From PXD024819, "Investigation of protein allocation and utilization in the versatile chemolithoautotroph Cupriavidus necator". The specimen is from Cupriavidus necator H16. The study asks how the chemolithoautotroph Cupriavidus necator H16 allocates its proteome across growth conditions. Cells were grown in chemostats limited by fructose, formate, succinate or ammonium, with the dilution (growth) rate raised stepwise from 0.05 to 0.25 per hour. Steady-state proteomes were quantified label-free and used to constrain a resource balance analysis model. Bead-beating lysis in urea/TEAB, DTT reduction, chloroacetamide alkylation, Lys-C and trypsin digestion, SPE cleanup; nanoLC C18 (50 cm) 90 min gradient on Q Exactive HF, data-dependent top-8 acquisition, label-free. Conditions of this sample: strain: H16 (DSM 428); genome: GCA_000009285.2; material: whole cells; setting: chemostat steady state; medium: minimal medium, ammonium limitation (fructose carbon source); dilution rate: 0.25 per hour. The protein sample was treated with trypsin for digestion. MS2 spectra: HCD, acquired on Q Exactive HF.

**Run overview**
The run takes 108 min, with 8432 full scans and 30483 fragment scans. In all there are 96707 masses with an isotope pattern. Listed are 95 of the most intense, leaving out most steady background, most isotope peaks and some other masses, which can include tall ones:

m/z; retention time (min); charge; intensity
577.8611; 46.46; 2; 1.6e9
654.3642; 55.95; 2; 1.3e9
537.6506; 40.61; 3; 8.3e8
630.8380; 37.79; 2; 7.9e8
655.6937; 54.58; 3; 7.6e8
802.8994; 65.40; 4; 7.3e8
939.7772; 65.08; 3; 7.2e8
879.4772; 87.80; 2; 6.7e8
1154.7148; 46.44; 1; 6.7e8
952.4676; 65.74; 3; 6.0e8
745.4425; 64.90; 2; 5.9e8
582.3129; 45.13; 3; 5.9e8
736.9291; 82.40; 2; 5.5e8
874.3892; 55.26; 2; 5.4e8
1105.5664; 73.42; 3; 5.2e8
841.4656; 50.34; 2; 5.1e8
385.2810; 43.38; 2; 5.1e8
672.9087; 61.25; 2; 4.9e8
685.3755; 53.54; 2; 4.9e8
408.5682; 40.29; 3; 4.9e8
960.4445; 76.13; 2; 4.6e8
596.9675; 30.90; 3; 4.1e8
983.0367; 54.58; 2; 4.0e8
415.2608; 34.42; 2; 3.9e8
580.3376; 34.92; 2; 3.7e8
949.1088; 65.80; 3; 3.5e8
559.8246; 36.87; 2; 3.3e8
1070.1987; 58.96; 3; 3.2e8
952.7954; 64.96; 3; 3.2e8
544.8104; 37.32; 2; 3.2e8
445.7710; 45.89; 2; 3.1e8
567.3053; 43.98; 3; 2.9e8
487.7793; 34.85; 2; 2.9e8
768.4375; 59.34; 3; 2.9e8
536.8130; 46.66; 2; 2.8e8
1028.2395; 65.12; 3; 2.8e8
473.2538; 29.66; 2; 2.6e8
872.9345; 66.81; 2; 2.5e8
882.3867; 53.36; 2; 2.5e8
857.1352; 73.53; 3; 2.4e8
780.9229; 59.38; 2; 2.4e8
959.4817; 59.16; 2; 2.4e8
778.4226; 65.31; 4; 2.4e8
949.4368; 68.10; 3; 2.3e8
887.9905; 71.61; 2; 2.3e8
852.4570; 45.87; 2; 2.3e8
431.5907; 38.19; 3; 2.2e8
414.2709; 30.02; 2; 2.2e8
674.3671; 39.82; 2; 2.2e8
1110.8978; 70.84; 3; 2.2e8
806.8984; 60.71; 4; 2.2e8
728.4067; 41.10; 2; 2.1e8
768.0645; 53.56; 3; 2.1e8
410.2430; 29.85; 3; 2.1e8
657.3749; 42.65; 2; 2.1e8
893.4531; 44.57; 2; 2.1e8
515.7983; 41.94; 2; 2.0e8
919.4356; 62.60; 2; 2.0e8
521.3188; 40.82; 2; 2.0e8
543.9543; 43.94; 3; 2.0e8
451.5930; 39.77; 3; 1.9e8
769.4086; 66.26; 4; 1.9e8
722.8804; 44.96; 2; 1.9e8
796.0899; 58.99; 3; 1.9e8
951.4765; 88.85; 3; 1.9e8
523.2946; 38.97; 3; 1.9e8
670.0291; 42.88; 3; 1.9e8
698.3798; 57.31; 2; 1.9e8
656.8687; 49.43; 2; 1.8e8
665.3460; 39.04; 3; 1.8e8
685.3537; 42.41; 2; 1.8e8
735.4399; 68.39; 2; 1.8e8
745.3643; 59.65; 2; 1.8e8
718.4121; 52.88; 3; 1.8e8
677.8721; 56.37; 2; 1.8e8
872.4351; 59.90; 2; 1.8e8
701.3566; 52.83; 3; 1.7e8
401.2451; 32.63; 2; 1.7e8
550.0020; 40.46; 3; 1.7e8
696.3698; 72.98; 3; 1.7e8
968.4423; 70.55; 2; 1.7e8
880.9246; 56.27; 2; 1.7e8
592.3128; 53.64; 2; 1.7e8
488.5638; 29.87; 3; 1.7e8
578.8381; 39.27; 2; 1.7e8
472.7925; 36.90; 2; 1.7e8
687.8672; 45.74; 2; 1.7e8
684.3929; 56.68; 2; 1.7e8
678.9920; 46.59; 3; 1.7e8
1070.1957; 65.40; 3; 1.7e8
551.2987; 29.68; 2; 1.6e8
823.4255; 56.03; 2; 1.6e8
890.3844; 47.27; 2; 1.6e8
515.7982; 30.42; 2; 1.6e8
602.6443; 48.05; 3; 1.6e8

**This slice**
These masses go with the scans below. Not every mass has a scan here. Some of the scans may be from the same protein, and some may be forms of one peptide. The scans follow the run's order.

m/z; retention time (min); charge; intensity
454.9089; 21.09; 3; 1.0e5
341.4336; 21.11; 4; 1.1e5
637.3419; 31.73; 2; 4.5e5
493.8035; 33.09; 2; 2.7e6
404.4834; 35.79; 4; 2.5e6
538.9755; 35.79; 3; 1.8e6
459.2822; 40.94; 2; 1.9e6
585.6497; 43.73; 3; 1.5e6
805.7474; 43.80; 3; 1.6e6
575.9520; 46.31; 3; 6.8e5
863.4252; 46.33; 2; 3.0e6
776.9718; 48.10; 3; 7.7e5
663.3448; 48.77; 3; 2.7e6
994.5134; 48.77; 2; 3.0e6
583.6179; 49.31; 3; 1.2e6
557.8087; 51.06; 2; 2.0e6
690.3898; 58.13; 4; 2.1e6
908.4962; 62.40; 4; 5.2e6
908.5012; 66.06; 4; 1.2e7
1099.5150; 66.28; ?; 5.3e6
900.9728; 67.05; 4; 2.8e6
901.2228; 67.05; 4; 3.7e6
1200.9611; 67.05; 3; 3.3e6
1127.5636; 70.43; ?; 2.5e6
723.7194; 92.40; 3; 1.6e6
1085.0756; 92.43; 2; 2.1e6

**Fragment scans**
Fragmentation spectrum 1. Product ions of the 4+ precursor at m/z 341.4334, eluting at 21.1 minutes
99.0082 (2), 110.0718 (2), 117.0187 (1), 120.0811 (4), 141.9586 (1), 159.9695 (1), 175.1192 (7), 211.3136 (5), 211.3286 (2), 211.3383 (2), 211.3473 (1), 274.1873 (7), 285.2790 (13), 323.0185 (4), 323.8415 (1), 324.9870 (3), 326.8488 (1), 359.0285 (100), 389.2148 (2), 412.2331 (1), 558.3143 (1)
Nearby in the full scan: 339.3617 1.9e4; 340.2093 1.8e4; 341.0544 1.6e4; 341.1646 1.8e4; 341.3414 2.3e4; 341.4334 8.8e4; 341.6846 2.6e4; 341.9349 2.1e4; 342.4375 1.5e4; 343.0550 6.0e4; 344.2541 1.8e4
Peak assignments:
  175.1192 y1+
  274.1873 y2+
  389.2148 y3+
  558.3143 b5+
  110.0718 imm. H
First choice: IGHLHVTTDDVR, probability 0.90

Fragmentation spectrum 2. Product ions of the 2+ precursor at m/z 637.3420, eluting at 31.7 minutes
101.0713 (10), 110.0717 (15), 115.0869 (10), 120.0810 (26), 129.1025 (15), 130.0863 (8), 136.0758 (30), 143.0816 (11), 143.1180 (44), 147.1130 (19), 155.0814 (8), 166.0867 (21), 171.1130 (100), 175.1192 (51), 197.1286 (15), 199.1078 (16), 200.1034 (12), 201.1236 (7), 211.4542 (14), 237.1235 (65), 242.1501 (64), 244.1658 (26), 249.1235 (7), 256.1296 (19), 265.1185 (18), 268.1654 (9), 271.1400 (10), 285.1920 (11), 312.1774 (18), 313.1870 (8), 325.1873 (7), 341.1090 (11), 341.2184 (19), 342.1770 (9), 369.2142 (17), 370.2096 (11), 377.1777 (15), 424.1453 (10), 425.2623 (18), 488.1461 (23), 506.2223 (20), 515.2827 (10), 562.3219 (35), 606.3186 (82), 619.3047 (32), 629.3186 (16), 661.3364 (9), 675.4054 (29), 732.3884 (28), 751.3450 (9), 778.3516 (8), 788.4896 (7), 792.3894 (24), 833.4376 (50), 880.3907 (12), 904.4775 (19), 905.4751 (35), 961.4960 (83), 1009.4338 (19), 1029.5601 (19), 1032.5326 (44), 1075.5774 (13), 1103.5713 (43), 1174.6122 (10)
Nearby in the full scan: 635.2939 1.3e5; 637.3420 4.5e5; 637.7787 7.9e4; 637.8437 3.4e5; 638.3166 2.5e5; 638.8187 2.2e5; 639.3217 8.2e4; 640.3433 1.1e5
Peak assignments:
  175.1192 y1+
  377.1777 y3+
  506.2223 y4+
  619.3047 y5+
  732.3884 y6+
  833.4376 y7+
  904.4775 y8+
  961.4960 y9+
  1032.5326 y10+
  1103.5713 y11+
  1174.6122 y12+
  171.1130 b2+
  242.1501 b3+
  313.1870 b4+
  370.2096 b5+
  143.1180 a2+
  285.1920 a4+
  115.0869 internal AA-CO
  143.0816 internal AA
  200.1034 internal AAG
  271.1400 internal AAAG
First choice: VAAAGATLIESDR, probability 0.99

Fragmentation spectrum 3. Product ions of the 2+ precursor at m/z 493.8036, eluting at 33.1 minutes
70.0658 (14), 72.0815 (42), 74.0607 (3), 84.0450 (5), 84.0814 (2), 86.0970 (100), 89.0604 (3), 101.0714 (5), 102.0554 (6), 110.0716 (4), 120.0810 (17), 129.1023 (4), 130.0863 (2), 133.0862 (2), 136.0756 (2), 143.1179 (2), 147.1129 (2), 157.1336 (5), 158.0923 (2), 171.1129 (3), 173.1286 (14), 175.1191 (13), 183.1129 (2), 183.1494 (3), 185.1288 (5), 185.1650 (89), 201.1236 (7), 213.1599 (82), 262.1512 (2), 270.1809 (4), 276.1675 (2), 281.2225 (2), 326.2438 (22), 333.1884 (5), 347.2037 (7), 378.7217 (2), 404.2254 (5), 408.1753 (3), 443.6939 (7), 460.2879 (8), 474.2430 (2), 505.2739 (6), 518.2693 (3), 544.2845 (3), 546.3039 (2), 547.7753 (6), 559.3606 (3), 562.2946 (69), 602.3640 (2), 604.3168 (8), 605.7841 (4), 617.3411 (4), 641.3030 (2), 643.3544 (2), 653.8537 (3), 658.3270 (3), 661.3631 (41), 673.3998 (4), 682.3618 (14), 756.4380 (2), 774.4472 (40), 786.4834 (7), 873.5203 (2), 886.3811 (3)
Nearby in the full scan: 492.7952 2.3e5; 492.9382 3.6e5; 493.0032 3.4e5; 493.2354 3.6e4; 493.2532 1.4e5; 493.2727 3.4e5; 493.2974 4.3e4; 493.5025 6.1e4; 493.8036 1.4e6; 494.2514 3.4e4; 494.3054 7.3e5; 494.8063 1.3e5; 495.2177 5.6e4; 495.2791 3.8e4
Peak assignments:
  175.1191 y1+
  262.1512 y2+
  333.1884 y3+
  404.2254 y4+
  505.2739 y5+
  562.2946 y6+
  661.3631 y7+
  774.4472 y8+
  873.5203 y9+
  213.1599 b2+
  326.2438 b3+
  158.0923 y1-NH3+
  544.2845 y6-H2O+
  643.3544 y7-H2O+
  756.4380 y8-H2O+
  378.7217 y8-H2O++
  185.1650 a2+
  270.1809 internal LVG
  72.0815 imm. V
  74.0607 imm. T
  86.0970 imm. L/I
First choice: LVLVGTAASR, probability 0.99

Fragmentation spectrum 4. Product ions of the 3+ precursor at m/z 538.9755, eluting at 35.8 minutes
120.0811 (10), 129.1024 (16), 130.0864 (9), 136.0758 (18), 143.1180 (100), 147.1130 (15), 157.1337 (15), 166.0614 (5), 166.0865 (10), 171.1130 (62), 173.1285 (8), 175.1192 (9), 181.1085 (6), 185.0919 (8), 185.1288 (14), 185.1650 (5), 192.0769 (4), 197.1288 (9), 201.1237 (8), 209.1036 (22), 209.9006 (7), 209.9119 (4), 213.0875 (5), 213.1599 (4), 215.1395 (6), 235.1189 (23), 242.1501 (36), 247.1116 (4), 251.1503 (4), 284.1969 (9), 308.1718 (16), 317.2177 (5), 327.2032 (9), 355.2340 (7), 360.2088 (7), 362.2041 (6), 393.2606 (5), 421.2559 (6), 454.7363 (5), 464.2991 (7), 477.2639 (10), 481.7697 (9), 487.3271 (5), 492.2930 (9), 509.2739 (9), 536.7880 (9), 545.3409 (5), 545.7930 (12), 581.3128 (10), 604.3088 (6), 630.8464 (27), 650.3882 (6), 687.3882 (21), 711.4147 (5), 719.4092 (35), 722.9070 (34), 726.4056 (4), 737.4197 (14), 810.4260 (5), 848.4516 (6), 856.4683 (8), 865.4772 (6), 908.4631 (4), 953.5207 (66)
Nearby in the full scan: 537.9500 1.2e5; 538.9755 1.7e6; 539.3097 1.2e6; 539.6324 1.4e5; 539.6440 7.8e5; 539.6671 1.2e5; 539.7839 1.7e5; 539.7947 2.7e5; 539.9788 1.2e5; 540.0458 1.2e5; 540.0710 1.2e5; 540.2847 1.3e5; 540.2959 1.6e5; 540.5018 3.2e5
Peak assignments:
  147.1130 y1+
  362.2041 y4+
  509.2739 y5+
  719.4092 y7+
  360.2088 y7++
  856.4683 y8+
  953.5207 y9+
  477.2639 y9++
  545.7930 y10++
  581.3128 y11++
  630.8464 y12++
  687.3882 y13++
  722.9070 y14++
  171.1130 b2+
  242.1501 b3+
  355.2340 b4+
  129.1024 y1-H2O+
  130.0864 y1-NH3+
  536.7880 y10-H2O++
  143.1180 a2+
  157.1337 internal LA-CO
  181.1085 internal AH-CO
  185.1288 internal LA
  185.1650 internal LV-CO
  209.1036 internal AH
  213.1599 internal LV
  235.1189 internal HP
  284.1969 internal ALV
  308.1718 internal VAH
  421.2559 internal LVAH
  120.0811 imm. F
First choice: GLALVAHPHPLFGGTK, probability 0.99

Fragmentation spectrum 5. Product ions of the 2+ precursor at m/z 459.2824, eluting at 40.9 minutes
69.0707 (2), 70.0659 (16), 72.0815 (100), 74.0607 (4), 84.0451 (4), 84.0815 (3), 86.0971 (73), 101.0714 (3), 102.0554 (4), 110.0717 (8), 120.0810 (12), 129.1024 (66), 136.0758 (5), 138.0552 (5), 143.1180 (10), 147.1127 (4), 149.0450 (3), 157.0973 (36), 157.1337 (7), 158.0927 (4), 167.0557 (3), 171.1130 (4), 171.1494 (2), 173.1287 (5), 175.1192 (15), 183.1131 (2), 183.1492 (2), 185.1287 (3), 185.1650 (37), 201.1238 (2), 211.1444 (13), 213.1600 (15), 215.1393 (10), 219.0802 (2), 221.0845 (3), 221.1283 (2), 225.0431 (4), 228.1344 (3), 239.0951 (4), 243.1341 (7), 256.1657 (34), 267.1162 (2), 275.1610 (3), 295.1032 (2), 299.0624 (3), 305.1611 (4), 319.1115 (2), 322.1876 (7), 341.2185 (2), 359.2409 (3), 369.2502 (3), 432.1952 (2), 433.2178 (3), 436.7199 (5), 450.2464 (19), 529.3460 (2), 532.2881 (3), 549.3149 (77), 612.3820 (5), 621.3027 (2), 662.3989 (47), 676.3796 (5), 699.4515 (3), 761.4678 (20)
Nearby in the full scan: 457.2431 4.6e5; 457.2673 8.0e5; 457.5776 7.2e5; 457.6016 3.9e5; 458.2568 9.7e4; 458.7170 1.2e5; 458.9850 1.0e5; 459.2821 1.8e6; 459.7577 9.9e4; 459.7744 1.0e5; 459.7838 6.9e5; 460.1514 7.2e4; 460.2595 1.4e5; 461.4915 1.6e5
Peak assignments:
  175.1192 y1+
  322.1876 y2+
  450.2464 y3+
  549.3149 y4+
  275.1610 y4++
  662.3989 y5+
  761.4678 y6+
  157.0973 b2+
  256.1657 b3+
  369.2502 b4+
  158.0927 y1-NH3+
  305.1611 y2-NH3+
  433.2178 y3-NH3+
  532.2881 y4-NH3+
  129.1024 a2+
  185.1650 internal VI-CO
  213.1600 internal VI
  228.1344 internal VQ
  341.2185 internal IVQ
  72.0815 imm. V
  84.0451 imm. Q-NH3
  86.0971 imm. L/I
  101.0714 imm. Q
  120.0810 imm. F
First choice: GVVIVQFR, probability 0.99

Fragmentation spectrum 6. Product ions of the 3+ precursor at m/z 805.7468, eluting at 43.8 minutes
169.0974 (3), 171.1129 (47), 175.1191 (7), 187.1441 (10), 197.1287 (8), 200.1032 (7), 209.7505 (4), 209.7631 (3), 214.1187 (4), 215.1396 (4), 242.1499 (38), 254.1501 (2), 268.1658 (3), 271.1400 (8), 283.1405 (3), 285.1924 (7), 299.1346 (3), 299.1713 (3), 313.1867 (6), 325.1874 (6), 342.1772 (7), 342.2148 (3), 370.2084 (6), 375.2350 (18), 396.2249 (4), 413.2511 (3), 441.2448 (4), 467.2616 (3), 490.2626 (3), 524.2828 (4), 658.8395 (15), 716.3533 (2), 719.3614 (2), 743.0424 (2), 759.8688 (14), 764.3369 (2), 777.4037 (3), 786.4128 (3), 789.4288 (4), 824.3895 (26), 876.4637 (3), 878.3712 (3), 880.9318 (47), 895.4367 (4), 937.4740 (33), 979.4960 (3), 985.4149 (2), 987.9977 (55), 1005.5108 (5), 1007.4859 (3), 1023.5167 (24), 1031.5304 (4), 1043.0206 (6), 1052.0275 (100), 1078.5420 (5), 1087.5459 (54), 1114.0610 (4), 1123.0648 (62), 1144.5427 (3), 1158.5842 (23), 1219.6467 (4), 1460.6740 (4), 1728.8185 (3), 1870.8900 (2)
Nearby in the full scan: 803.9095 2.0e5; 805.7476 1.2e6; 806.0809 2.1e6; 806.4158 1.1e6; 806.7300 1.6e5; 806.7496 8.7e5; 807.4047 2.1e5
Against scan 2, the neutral mass is about 1141.55 Da heavier. The peaks in common include scan 2's b2+, b3+, b4+, b5+ and y1+.
Peak assignments:
  175.1191 y1+
  375.2350 y3+
  490.2626 y4+
  789.4288 y6+
  1031.5304 y9+
  658.8395 y11++
  716.3533 y12++
  759.8688 y13++
  824.3895 y14++
  880.9318 y15++
  937.4740 y16++
  987.9977 y17++
  1023.5167 y18++
  1052.0275 y19++
  1087.5459 y20++
  1123.0648 y21++
  1158.5842 y22++
  171.1129 b2+
  242.1499 b3+
  313.1867 b4+
  370.2084 b5+
  441.2448 b6+
  1043.0206 y19-H2O++
  1078.5420 y20-H2O++
  1114.0610 y21-H2O++
  524.2828 b7-H2O+
  285.1924 a4+
  342.2148 a5+
  413.2511 a6+
  187.1441 internal TL-CO
  197.1287 internal TL-H2O
  200.1032 internal AAG
  214.1187 internal AAA
  215.1396 internal TL
  271.1400 internal AAAG
First choice: VAAAGATLIESDREGGQWIDTVR, probability 0.99

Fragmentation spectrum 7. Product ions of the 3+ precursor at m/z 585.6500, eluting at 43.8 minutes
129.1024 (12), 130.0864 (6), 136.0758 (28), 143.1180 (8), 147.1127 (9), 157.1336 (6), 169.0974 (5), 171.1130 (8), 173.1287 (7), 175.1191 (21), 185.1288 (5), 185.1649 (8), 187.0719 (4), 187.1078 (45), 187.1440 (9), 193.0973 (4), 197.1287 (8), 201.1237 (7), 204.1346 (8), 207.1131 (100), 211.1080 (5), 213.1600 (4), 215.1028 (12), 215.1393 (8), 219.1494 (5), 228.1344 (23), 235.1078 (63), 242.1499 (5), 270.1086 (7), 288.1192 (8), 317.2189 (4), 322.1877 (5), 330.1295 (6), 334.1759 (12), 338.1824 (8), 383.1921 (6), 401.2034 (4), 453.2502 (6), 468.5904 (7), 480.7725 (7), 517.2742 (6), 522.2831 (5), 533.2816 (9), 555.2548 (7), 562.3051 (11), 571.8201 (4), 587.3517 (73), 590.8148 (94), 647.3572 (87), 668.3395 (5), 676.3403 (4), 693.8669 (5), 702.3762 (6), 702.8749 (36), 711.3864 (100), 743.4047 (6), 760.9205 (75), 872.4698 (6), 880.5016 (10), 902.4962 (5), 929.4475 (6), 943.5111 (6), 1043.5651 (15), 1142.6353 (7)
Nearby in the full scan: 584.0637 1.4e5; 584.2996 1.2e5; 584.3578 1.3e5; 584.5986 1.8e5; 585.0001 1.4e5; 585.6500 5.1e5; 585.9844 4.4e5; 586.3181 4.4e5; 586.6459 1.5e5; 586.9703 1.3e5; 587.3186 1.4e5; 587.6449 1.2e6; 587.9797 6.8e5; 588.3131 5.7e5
Peak assignments:
  175.1191 y1+
  322.1877 y2+
  533.2816 y4+
  480.7725 y8++
  562.3051 y9++
  590.8148 y10++
  647.3572 y11++
  711.3864 y12++
  760.9205 y13++
  235.1078 b2+
  334.1759 b3+
  872.4698 y7-NH3+
  943.5111 y8-NH3+
  702.3762 y12-H2O++
  702.8749 y12-NH3++
  207.1131 a2+
  143.1180 internal LG-CO
  171.1130 internal LG
  173.1287 internal TV-CO
  201.1237 internal TV
  228.1344 internal VQ
  242.1499 internal QL
  136.0758 imm. Y
First choice: SFVQLGYATVRPNFR, probability 0.99

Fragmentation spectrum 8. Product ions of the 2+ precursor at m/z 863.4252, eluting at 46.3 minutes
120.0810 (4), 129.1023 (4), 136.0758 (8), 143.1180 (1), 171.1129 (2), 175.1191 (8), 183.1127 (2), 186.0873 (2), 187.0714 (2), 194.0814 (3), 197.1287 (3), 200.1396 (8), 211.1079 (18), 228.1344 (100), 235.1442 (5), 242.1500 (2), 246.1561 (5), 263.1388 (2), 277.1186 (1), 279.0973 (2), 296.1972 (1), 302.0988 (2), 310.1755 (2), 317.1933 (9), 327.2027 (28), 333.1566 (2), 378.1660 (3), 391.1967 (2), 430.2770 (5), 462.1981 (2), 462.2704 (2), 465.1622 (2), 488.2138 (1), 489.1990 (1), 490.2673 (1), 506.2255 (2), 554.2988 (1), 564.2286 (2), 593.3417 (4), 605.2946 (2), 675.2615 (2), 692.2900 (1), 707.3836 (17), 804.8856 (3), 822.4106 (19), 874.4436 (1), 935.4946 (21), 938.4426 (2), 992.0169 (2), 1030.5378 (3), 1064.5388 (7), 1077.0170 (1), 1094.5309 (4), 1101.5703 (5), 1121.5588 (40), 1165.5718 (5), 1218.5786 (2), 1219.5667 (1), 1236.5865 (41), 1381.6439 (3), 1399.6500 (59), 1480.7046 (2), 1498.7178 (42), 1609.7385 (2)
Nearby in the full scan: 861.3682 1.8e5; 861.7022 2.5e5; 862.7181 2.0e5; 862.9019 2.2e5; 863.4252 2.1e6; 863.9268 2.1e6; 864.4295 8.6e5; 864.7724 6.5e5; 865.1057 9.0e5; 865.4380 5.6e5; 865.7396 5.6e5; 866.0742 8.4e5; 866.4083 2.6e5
Peak assignments:
  175.1191 y1+
  246.1561 y2+
  317.1933 y3+
  430.2770 y4+
  593.3417 y5+
  707.3836 y6+
  822.4106 y7+
  935.4946 y8+
  1064.5388 y9+
  1121.5588 y10+
  1236.5865 y11+
  1399.6500 y12+
  1498.7178 y13+
  228.1344 b2+
  327.2027 b3+
  490.2673 b4+
  605.2946 b5+
  1480.7046 b13+
  1218.5786 y11-H2O+
  1219.5667 y11-NH3+
  1381.6439 y12-H2O+
  1609.7385 y14-NH3+
  804.8856 y14-H2O++
  211.1079 b2-NH3+
  310.1755 b3-NH3+
  200.1396 a2+
  462.2704 a4+
  187.0714 internal GE
  235.1442 internal VY-CO
  263.1388 internal VY
  279.0973 internal YD
  302.0988 internal DGE
  378.1660 internal VYD
  391.1967 internal QVY
  465.1622 internal YDGE
  506.2255 internal QVYD
  136.0758 imm. Y
First choice: VQVYDGEIDNYLAAR, probability 0.99

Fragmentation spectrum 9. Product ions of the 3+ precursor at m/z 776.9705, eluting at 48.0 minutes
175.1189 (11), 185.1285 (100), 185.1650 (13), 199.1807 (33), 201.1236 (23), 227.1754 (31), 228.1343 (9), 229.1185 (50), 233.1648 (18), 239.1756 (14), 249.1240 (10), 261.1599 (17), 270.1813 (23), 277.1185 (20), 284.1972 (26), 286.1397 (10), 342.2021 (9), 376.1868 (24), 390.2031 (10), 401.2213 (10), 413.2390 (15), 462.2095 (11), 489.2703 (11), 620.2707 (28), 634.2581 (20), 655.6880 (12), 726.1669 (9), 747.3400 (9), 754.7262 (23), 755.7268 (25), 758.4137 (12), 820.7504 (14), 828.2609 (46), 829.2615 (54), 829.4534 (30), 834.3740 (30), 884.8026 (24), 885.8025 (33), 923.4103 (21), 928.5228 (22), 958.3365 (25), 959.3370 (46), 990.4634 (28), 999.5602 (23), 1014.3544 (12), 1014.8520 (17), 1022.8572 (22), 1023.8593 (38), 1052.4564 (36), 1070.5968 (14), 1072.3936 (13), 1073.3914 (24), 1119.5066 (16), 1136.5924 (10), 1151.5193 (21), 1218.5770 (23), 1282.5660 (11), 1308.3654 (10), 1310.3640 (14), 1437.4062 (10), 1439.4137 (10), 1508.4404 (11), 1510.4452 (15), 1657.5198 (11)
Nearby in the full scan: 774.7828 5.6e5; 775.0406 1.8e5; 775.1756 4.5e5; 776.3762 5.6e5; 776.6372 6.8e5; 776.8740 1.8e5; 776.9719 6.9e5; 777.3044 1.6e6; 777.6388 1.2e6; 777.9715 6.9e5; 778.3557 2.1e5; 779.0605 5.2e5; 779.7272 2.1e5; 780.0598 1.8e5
Peak assignments: nothing assigned
First choice: no reliable match

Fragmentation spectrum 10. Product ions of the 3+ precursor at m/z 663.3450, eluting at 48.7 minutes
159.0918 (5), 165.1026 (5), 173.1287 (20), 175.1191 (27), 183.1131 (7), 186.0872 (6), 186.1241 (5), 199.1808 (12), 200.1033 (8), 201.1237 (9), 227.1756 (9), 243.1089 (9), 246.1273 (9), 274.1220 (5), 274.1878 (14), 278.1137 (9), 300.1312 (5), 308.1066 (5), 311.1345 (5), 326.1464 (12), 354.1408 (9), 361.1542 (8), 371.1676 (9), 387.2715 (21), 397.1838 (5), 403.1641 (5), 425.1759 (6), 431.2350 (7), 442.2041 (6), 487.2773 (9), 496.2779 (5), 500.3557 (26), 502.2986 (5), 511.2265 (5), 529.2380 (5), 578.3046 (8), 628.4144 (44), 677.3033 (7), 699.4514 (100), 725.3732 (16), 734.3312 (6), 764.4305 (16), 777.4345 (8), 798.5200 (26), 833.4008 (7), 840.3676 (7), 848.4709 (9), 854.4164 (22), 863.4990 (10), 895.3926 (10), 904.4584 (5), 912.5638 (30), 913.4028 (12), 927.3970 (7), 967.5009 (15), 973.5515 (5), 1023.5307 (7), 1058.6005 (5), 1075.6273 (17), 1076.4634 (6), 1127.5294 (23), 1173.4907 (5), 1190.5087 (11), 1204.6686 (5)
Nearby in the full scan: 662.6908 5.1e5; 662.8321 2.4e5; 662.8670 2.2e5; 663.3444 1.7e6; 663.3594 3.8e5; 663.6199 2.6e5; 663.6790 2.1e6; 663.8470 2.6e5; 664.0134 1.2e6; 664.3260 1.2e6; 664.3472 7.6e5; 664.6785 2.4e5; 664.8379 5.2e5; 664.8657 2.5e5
Peak assignments:
  175.1191 y1+
  274.1878 y2+
  387.2715 y3+
  500.3557 y4+
  628.4144 y5+
  699.4514 y6+
  798.5200 y7+
  912.5638 y8+
  1075.6273 y9+
  1204.6686 y10+
  243.1089 b3+
  300.1312 b4+
  371.1676 b5+
  442.2041 b6+
  529.2380 b7+
  913.4028 b11+
  1076.4634 b12+
  1190.5087 b13+
  1058.6005 y9-NH3+
  354.1408 b5-NH3+
  425.1759 b6-NH3+
  511.2265 b7-H2O+
  895.3926 b11-H2O+
  1173.4907 b13-NH3+
  186.0872 internal GQ
  199.1808 internal IL-CO
  200.1033 internal AQ
  227.1756 internal IL
  278.1137 internal YN
First choice: GGQGAASGPTEYNVAQILVR, probability 0.99

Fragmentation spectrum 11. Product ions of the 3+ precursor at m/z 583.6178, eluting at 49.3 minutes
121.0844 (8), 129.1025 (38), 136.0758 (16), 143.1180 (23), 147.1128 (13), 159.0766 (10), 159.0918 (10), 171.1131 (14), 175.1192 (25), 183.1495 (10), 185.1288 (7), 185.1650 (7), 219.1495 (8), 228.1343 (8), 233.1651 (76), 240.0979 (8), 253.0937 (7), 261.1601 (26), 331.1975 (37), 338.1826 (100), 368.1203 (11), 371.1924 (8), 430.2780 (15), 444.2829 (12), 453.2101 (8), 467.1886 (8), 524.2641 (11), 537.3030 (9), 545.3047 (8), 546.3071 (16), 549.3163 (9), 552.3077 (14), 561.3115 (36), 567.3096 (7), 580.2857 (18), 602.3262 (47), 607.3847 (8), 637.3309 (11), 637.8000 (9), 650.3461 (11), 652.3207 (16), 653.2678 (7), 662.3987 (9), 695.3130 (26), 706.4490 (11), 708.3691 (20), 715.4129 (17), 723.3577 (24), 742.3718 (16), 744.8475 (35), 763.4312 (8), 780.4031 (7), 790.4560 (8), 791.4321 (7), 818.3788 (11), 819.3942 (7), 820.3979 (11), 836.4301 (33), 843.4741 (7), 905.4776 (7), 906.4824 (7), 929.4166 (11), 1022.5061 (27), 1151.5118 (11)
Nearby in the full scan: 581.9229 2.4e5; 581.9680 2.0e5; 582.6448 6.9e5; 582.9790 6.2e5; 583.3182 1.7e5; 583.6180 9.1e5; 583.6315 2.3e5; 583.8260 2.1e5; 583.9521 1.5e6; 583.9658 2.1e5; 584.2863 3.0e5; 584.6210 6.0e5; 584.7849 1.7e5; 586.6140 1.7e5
Peak assignments:
  175.1192 y1+
  338.1826 y2+
  453.2101 y3+
  637.3309 y5+
  708.3691 y6+
  836.4301 y7+
  1022.5061 y8+
  580.2857 y9++
  637.8000 y10++
  695.3130 y11++
  744.8475 y12++
  818.3788 y13++
  261.1601 b2+
  819.3942 y7-NH3+
  233.1651 a2+
  185.1288 internal AI
  253.0937 internal DH
  368.1203 internal N[Deamidated]DH
  371.1924 internal AAID
  467.1886 internal VN[Deamidated]DH
  136.0758 imm. Y
  159.0918 imm. W
First choice: LFVN[Deamidated]DHWQAAIDYR, probability 0.99

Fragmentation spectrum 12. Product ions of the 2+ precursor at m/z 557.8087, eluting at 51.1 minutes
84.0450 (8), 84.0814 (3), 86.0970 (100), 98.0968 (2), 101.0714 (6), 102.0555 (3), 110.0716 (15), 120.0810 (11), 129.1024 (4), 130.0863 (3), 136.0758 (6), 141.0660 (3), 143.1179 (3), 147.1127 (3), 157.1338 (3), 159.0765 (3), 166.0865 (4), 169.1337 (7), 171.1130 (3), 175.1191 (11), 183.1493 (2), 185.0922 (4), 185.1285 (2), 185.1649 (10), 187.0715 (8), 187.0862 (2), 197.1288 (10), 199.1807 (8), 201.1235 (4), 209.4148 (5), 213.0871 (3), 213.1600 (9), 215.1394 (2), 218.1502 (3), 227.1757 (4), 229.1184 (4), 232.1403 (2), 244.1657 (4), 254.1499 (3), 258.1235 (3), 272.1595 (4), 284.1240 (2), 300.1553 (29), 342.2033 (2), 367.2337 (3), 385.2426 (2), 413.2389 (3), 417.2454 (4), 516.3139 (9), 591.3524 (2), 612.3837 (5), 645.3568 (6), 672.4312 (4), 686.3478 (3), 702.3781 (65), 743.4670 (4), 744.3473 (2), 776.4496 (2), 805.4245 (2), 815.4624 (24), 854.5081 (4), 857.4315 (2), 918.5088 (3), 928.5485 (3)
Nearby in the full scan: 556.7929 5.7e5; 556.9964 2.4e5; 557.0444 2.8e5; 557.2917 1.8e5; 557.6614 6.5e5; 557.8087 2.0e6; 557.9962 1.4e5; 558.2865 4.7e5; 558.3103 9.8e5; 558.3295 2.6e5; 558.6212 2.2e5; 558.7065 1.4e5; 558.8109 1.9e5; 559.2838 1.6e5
Peak assignments:
  175.1191 y1+
  417.2454 y3+
  516.3139 y4+
  645.3568 y5+
  702.3781 y6+
  815.4624 y7+
  928.5485 y8+
  187.0715 b2+
  300.1553 b3+
  413.2389 b4+
  159.0765 a2+
  272.1595 a3+
  385.2426 a4+
  143.1179 internal LG-CO
  171.1130 internal LG
  185.1649 internal VL-CO
  199.1807 internal LL-CO
  201.1235 internal DL-CO
  213.1600 internal VL
  227.1757 internal LL
  229.1184 internal DL
  342.2033 internal DLL
  84.0450 imm. E-H2O
  86.0970 imm. L/I
  102.0555 imm. E
First choice: ADLLGEVLER, probability 0.99

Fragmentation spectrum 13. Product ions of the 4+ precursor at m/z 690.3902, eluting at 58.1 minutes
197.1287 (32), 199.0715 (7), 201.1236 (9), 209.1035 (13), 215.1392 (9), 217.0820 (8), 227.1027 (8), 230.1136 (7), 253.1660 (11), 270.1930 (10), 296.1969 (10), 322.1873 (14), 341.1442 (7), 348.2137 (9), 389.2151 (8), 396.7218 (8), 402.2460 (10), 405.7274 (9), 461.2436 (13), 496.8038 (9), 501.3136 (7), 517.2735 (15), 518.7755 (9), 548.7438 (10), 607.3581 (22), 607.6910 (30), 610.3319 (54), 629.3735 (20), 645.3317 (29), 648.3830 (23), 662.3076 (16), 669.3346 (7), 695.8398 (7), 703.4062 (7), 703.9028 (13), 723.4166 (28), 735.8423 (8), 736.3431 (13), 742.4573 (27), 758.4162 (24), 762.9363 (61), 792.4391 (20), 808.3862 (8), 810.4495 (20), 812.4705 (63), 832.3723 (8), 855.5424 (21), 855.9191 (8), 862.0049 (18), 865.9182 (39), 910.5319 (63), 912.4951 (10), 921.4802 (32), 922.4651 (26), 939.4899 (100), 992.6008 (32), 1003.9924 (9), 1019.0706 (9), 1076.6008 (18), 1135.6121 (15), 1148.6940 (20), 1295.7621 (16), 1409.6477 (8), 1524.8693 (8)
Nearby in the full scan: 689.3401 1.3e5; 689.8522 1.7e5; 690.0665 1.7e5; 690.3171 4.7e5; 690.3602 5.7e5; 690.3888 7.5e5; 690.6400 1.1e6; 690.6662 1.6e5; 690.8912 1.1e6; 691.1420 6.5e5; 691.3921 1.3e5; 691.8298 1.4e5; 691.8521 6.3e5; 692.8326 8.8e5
Peak assignments:
  402.2460 y3+
  501.3136 y4+
  629.3735 y5+
  742.4573 y6+
  855.5424 y7+
  992.6008 y8+
  496.8038 y8++
  1148.6940 y10+
  1295.7621 y11+
  648.3830 y11++
  1524.8693 y13+
  762.9363 y13++
  812.4705 y14++
  862.0049 y15++
  910.5319 y16++
  607.3581 y16+++
  270.1930 b2+
  610.3319 b5+
  723.4166 b6+
  810.4495 b7+
  405.7274 b7++
  939.4899 b8+
  518.7755 b9++
  1135.6121 b10+
  703.9028 y12-NH3++
  253.1660 b2-NH3+
  792.4391 b7-H2O+
  396.7218 b7-H2O++
  921.4802 b8-H2O+
  922.4651 b8-NH3+
  461.2436 b8-H2O++
  197.1287 internal PV
  199.0715 internal SE-H2O
  201.1236 internal IS
  217.0820 internal SE
  227.1027 internal EP
  230.1136 internal TQ
  296.1969 internal PVV
  341.1442 internal PNE
  607.6910 y16+++ 13C
First choice: LRPNEISEPVVTQFGVHLIQVLNR, probability 0.99

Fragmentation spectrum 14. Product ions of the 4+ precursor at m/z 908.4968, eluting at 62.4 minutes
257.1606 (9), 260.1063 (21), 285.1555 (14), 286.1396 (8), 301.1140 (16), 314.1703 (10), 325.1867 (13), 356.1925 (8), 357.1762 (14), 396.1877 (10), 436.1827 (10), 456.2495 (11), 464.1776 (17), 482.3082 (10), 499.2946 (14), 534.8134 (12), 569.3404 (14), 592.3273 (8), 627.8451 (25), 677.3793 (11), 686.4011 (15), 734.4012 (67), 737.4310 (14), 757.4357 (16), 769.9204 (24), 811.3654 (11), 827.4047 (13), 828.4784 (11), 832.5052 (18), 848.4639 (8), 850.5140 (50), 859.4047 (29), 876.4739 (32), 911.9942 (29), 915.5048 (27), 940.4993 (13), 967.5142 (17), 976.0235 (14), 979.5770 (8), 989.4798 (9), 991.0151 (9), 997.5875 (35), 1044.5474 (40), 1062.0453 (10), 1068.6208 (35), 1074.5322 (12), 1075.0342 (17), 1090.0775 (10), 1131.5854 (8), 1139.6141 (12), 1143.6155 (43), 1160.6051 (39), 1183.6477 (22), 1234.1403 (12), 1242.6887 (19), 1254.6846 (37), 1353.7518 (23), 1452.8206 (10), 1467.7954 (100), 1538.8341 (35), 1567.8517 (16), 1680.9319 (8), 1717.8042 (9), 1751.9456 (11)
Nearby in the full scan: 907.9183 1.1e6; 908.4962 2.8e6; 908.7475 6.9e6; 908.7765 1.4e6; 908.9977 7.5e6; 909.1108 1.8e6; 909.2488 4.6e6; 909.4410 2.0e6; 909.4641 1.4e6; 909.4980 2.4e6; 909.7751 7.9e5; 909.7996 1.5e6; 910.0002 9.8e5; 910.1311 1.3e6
Peak assignments:
  482.3082 y4+
  686.4011 y6+
  757.4357 y7+
  828.4784 y8+
  915.5048 y9+
  1044.5474 y10+
  1143.6155 y11+
  1242.6887 y12+
  1467.7954 y14+
  734.4012 y14++
  1538.8341 y15+
  769.9204 y15++
  1751.9456 y18+
  876.4739 y18++
  911.9942 y19++
  976.0235 y20++
  1090.0775 y22++
  1139.6141 y23++
  569.3404 b5+
  737.4310 b7+
  850.5140 b8+
  997.5875 b9+
  499.2946 b9++
  1068.6208 b10+
  534.8134 b10++
  1183.6477 b11+
  592.3273 b11++
  1254.6846 b12+
  627.8451 b12++
  1353.7518 b13+
  677.3793 b13++
  1452.8206 b14+
  1567.8517 b15+
  1680.9319 b16+
  967.5142 y20-NH3++
  325.1867 b6-NH3++
  832.5052 b8-H2O+
  979.5770 b9-H2O+
  285.1555 internal AGGV
  286.1396 internal N[Deamidated]AV
  314.1703 internal VVD
  357.1762 internal DLQ
First choice: EIGRLPALFAN[Deamidated]AVVDLQAGGVAPQVVESAAGFHVVK, probability 0.99

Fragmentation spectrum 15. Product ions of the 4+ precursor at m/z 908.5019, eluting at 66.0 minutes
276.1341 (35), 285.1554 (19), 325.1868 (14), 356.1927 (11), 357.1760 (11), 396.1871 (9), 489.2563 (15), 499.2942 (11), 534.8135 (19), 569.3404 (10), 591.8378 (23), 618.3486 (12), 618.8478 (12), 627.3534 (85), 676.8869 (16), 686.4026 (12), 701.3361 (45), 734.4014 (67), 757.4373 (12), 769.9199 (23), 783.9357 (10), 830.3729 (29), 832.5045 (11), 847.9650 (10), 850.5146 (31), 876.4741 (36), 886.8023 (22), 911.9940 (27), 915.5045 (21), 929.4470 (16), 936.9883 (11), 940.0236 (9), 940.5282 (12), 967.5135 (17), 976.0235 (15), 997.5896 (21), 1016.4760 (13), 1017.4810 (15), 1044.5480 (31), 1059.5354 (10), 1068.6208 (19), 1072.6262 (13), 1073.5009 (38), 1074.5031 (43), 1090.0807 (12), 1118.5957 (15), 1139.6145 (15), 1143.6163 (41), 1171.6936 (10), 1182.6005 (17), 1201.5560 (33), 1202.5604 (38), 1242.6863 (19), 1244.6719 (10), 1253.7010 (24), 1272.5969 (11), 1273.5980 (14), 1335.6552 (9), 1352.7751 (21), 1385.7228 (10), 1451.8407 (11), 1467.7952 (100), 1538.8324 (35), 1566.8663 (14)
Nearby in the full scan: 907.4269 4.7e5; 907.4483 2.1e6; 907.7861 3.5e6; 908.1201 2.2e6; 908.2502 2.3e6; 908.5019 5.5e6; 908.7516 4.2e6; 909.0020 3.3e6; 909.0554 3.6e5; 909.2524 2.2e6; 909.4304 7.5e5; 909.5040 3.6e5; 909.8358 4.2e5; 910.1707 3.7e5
Peak assignments:
  686.4026 y6+
  757.4373 y7+
  915.5045 y9+
  1044.5480 y10+
  1143.6163 y11+
  1242.6863 y12+
  1467.7952 y14+
  734.4014 y14++
  1538.8324 y15+
  769.9199 y15++
  847.9650 y17++
  876.4741 y18++
  911.9940 y19++
  976.0235 y20++
  1090.0807 y22++
  1139.6145 y23++
  569.3404 b5+
  850.5146 b8+
  997.5896 b9+
  499.2942 b9++
  1068.6208 b10+
  534.8135 b10++
  591.8378 b11++
  1253.7010 b12+
  627.3534 b12++
  1352.7751 b13+
  676.8869 b13++
  1451.8407 b14+
  1566.8663 b15+
  783.9357 b15++
  940.0236 b18++
  967.5135 y20-NH3++
  325.1868 b6-NH3++
  832.5045 b8-H2O+
  618.3486 b12-H2O++
  276.1341 internal AGF
  285.1554 internal NAV
  356.1927 internal ANAV
  357.1760 internal DLQ
  618.8478 b12-H2O++ 13C
  940.5282 b18++ 13C
First choice: EIGRLPALFANAVVDLQAGGVAPQVVESAAGFHVVK at M+1, probability 0.99

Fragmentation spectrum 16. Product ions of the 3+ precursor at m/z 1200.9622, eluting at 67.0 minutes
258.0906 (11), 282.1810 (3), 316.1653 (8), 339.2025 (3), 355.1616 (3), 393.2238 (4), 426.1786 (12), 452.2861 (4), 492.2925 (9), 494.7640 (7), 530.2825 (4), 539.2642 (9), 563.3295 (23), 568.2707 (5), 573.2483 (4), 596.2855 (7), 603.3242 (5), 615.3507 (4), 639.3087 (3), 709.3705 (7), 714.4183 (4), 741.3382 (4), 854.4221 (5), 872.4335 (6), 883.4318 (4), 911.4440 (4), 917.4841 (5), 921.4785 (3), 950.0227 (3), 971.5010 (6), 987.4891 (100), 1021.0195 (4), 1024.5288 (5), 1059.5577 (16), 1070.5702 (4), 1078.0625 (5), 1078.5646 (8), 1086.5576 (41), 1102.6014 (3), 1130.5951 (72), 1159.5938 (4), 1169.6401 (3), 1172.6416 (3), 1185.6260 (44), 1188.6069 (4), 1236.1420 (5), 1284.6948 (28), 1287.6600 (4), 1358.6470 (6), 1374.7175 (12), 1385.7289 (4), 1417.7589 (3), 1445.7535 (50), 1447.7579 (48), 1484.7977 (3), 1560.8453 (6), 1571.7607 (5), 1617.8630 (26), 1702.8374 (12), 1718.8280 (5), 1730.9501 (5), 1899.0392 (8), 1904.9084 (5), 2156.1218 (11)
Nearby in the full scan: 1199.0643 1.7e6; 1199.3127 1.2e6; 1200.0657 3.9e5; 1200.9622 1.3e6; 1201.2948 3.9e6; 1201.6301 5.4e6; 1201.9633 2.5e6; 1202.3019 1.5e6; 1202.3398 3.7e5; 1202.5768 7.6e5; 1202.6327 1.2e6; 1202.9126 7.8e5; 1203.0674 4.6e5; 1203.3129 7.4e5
Peak assignments:
  603.3242 y4+
  987.4891 y8+
  1086.5576 y9+
  1185.6260 y10+
  1284.6948 y11+
  1447.7579 y12+
  1560.8453 y13+
  1617.8630 y14+
  1730.9501 y15+
  1899.0392 y17+
  950.0227 y17++
  2156.1218 y19+
  1078.5646 y19++
  1236.1420 y22++
  393.2238 b4+
  492.2925 b5+
  563.3295 b6+
  917.4841 b9+
  494.7640 b10++
  1059.5577 b11+
  530.2825 b11++
  1130.5951 b12+
  1374.7175 b14+
  1445.7535 b15+
  1702.8374 b17+
  1021.0195 b21++
  872.4335 y7-H2O+
  971.5010 b10-NH3+
  1102.6014 a12+
  1417.7589 a15+
  258.0906 internal PC[Carbamidomethyl]
  282.1810 internal PAL
  316.1653 internal APF
  339.2025 internal PALG
  355.1616 internal PEQ
  426.1786 internal APC[Carbamidomethyl]P
  452.2861 internal PALGL
  539.2642 internal PC[Carbamidomethyl]PAL
  568.2707 internal PEQAAA
  573.2483 internal PFAPC[Carbamidomethyl]
  596.2855 internal PC[Carbamidomethyl]PALG
  615.3507 internal PALGLY
First choice: HAALVAPEQAAAPFAPC[Carbamidomethyl]PALGLYVVVPSAEWIER, probability 0.99

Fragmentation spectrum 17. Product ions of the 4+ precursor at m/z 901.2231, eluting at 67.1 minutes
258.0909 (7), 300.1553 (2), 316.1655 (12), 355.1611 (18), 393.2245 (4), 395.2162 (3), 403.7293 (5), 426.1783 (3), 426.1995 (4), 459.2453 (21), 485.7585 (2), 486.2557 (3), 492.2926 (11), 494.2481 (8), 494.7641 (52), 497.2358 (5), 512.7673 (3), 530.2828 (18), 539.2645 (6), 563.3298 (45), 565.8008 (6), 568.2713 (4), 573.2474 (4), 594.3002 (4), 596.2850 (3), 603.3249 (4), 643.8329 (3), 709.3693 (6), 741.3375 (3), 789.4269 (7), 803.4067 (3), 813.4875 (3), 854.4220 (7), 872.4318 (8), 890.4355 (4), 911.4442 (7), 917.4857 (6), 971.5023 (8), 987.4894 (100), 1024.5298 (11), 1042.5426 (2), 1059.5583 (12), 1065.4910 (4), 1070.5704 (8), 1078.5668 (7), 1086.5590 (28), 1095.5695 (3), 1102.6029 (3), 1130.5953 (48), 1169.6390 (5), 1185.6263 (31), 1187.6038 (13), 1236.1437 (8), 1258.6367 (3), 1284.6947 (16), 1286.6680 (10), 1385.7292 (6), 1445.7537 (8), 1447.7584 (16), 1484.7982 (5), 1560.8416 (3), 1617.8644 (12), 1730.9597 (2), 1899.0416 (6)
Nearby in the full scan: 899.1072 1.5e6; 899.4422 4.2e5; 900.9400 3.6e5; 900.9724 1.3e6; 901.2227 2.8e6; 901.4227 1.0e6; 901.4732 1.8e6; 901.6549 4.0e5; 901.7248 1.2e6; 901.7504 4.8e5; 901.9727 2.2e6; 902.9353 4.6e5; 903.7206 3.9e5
Peak assignments:
  603.3249 y4+
  803.4067 y6+
  890.4355 y7+
  987.4894 y8+
  494.2481 y8++
  1086.5590 y9+
  1185.6263 y10+
  1284.6947 y11+
  1447.7584 y12+
  1560.8416 y13+
  1617.8644 y14+
  1730.9597 y15+
  1899.0416 y17+
  1078.5668 y19++
  1236.1437 y22++
  393.2245 b4+
  492.2926 b5+
  563.3298 b6+
  789.4269 b8+
  395.2162 b8++
  917.4857 b9+
  459.2453 b9++
  494.7641 b10++
  1059.5583 b11+
  530.2828 b11++
  1130.5953 b12+
  565.8008 b12++
  1445.7537 b15+
  872.4318 y7-H2O+
  971.5023 b10-NH3+
  485.7585 b10-H2O++
  486.2557 b10-NH3++
  1102.6029 a12+
  258.0909 internal PC[Carbamidomethyl]
  316.1655 internal APF
  355.1611 internal PEQ
  426.1783 internal APC[Carbamidomethyl]P
  426.1995 internal APEQ
  497.2358 internal PEQAA
  539.2645 internal PC[Carbamidomethyl]PAL
  568.2713 internal PEQAAA
  573.2474 internal PFAPC[Carbamidomethyl]
  596.2850 internal PC[Carbamidomethyl]PALG
First choice: HAALVAPEQAAAPFAPC[Carbamidomethyl]PALGLYVVVPSAEWIER at M+1, probability 0.99

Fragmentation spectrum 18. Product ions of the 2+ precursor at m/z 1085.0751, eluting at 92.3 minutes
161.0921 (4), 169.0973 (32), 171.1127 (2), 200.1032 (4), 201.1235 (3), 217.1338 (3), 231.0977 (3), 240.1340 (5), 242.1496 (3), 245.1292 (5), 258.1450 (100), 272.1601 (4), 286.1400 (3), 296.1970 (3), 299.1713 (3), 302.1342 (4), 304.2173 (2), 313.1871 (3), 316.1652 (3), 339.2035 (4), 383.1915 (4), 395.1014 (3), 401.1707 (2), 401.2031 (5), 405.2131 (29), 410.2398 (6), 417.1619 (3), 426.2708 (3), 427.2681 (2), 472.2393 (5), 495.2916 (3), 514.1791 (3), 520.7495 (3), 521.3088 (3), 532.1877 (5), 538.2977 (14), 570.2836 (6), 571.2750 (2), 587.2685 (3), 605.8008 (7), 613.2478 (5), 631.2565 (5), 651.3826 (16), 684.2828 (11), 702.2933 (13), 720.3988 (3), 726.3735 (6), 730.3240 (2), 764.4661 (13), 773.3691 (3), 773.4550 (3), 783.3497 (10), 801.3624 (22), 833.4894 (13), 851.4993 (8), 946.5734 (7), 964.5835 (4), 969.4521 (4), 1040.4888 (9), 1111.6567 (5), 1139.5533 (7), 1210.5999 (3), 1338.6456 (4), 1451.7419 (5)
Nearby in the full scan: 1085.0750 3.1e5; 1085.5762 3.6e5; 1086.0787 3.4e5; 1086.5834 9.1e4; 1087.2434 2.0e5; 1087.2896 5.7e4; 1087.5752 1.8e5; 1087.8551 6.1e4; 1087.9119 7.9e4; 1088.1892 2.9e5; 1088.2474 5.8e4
Peak assignments:
  161.0921 y2+
  258.1450 y3+
  405.2131 y4+
  171.1127 b2+
  272.1601 b3+
  401.2031 b4+
  472.2393 b5+
  587.2685 b6+
  702.2933 b7+
  801.3624 b8+
  969.4521 b10+
  1040.4888 b11+
  1139.5533 b12+
  1210.5999 b13+
  1338.6456 b14+
  1451.7419 b15+
  240.1340 y3-H2O+
  1111.6567 y11-H2O+
  383.1915 b4-H2O+
  684.2828 b7-H2O+
  783.3497 b8-H2O+
  773.3691 a8+
  169.0973 internal PA
  200.1032 internal AQ
  201.1235 internal VT
  217.1338 internal FP-CO
  231.0977 internal TE
  242.1496 internal QL
  245.1292 internal FP
  299.1713 internal VAQ
  302.1342 internal TEA
  313.1871 internal AQL
  316.1652 internal FPA
  339.2035 internal VPAA
  410.2398 internal PAAVA
  417.1619 internal TEAD
  426.2708 internal AQLI
  538.2977 internal PAAVAQ
First choice: AVTEADDVPAAVAQLISLFPAA, probability 0.99

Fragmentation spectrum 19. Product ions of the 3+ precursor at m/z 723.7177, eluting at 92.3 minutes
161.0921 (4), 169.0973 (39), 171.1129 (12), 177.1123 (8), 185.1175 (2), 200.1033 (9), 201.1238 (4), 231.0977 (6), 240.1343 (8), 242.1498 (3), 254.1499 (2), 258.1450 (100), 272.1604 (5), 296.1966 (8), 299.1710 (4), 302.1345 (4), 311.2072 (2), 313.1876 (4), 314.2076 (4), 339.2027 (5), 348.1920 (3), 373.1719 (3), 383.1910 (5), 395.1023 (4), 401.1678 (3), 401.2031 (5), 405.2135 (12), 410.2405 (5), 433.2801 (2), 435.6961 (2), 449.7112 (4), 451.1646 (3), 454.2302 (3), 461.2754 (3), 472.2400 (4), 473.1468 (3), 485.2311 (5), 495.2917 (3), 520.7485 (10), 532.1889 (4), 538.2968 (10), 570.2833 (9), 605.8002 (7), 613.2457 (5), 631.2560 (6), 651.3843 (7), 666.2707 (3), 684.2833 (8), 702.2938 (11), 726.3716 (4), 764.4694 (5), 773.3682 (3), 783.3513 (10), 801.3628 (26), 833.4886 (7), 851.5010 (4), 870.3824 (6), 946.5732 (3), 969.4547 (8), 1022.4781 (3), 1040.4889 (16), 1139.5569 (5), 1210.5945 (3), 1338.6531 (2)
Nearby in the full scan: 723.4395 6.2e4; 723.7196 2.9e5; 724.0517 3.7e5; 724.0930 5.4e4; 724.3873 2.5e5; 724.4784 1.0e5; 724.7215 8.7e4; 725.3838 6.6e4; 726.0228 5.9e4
The same neutral mass as scan 18, at another charge and at about the same time. Shared peaks include that scan's b10+, b11+, b12+, b13+, b14+, y2+, y3+ and y4+.
Peak assignments:
  161.0921 y2+
  258.1450 y3+
  405.2135 y4+
  171.1129 b2+
  272.1604 b3+
  401.2031 b4+
  472.2400 b5+
  702.2938 b7+
  801.3628 b8+
  969.4547 b10+
  1040.4889 b11+
  1139.5569 b12+
  1210.5945 b13+
  1338.6531 b14+
  240.1343 y3-H2O+
  254.1499 b3-H2O+
  383.1910 b4-H2O+
  454.2302 b5-H2O+
  684.2833 b7-H2O+
  783.3513 b8-H2O+
  1022.4781 b11-H2O+
  773.3682 a8+
  169.0973 internal PA
  200.1033 internal AQ
  201.1238 internal VT
  231.0977 internal TE
  242.1498 internal QL
  296.1966 internal LIS-H2O
  299.1710 internal VAQ
  302.1345 internal TEA
  313.1876 internal AQL
  314.2076 internal LIS
  339.2027 internal VPAA
  348.1920 internal SLF
  401.1678 internal ADDV
  410.2405 internal PAAVA
  461.2754 internal ISLF
  538.2968 internal PAAVAQ
First choice: AVTEADDVPAAVAQLISLFPAA, probability 0.99

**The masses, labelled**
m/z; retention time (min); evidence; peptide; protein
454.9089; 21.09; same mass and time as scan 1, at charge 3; IGHLHVTTDDVR; Copper resistance protein CopC (Q0KAW6)
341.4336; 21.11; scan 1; IGHLHVTTDDVR; Copper resistance protein CopC (Q0KAW6)
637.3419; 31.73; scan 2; VAAAGATLIESDR; thiE
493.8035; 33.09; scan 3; LVLVGTAASR; Alpha/beta hydrolase (Q0KEW9)
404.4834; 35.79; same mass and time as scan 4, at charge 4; GLALVAHPHPLFGGTK; Alpha/beta hydrolase (Q0KEW9)
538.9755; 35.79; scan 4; GLALVAHPHPLFGGTK; Alpha/beta hydrolase (Q0KEW9)
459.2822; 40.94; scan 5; GVVIVQFR; Copper resistance protein CopC (Q0KAW6)
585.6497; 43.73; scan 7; SFVQLGYATVRPNFR; Alpha/beta hydrolase (Q0KEW9)
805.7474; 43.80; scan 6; VAAAGATLIESDREGGQWIDTVR; thiE
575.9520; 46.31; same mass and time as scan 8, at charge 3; VQVYDGEIDNYLAAR; surA
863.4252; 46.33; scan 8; VQVYDGEIDNYLAAR; surA
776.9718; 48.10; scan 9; unknown; -
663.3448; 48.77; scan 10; GGQGAASGPTEYNVAQILVR; surA
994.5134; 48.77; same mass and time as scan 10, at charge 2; GGQGAASGPTEYNVAQILVR; surA
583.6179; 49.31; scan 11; LFVN[Deamidated]DHWQAAIDYR; thiE
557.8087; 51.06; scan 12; ADLLGEVLER; surA
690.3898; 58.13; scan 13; LRPNEISEPVVTQFGVHLIQVLNR; surA
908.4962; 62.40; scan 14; EIGRLPALFAN[Deamidated]AVVDLQAGGVAPQVVESAAGFHVVK; surA
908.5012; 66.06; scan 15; EIGRLPALFANAVVDLQAGGVAPQVVESAAGFHVVK at M+1; surA
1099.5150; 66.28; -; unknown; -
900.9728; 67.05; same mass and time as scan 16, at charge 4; HAALVAPEQAAAPFAPC[Carbamidomethyl]PALGLYVVVPSAEWIER; thiE
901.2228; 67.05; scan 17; HAALVAPEQAAAPFAPC[Carbamidomethyl]PALGLYVVVPSAEWIER at M+1; thiE
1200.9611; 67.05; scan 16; HAALVAPEQAAAPFAPC[Carbamidomethyl]PALGLYVVVPSAEWIER; thiE
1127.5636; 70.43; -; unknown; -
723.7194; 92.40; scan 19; AVTEADDVPAAVAQLISLFPAA; thiE
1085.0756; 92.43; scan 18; AVTEADDVPAAVAQLISLFPAA; thiE

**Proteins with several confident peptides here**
- Scans 1 and 5: 2 peptides of Copper resistance protein CopC (H16_A1731, Q0KAW6). These scans cover residues 59-66 and 87-98 of its 153 residues.
- Scans 2, 6, 11, 16, 17, 18 and 19: 5 peptides of Thiamine monophosphate synthase (thiE, Q0KF30). These scans cover residues 65-87, 152-185, 224-237 and 357-378 of its 378 residues.
- Scans 3, 4 and 7: 3 peptides of Alpha/beta hydrolase (H16_A0301, Q0KEW9). These scans cover residues 30-45, 56-70 and 140-149 of its 213 residues.
- Scans 8, 10, 12, 13, 14 and 15: 5 peptides of Chaperone SurA (surA, Q0KEA9). These scans cover residues 118-127, 204-238, 291-326 and 420-443 of its 491 residues.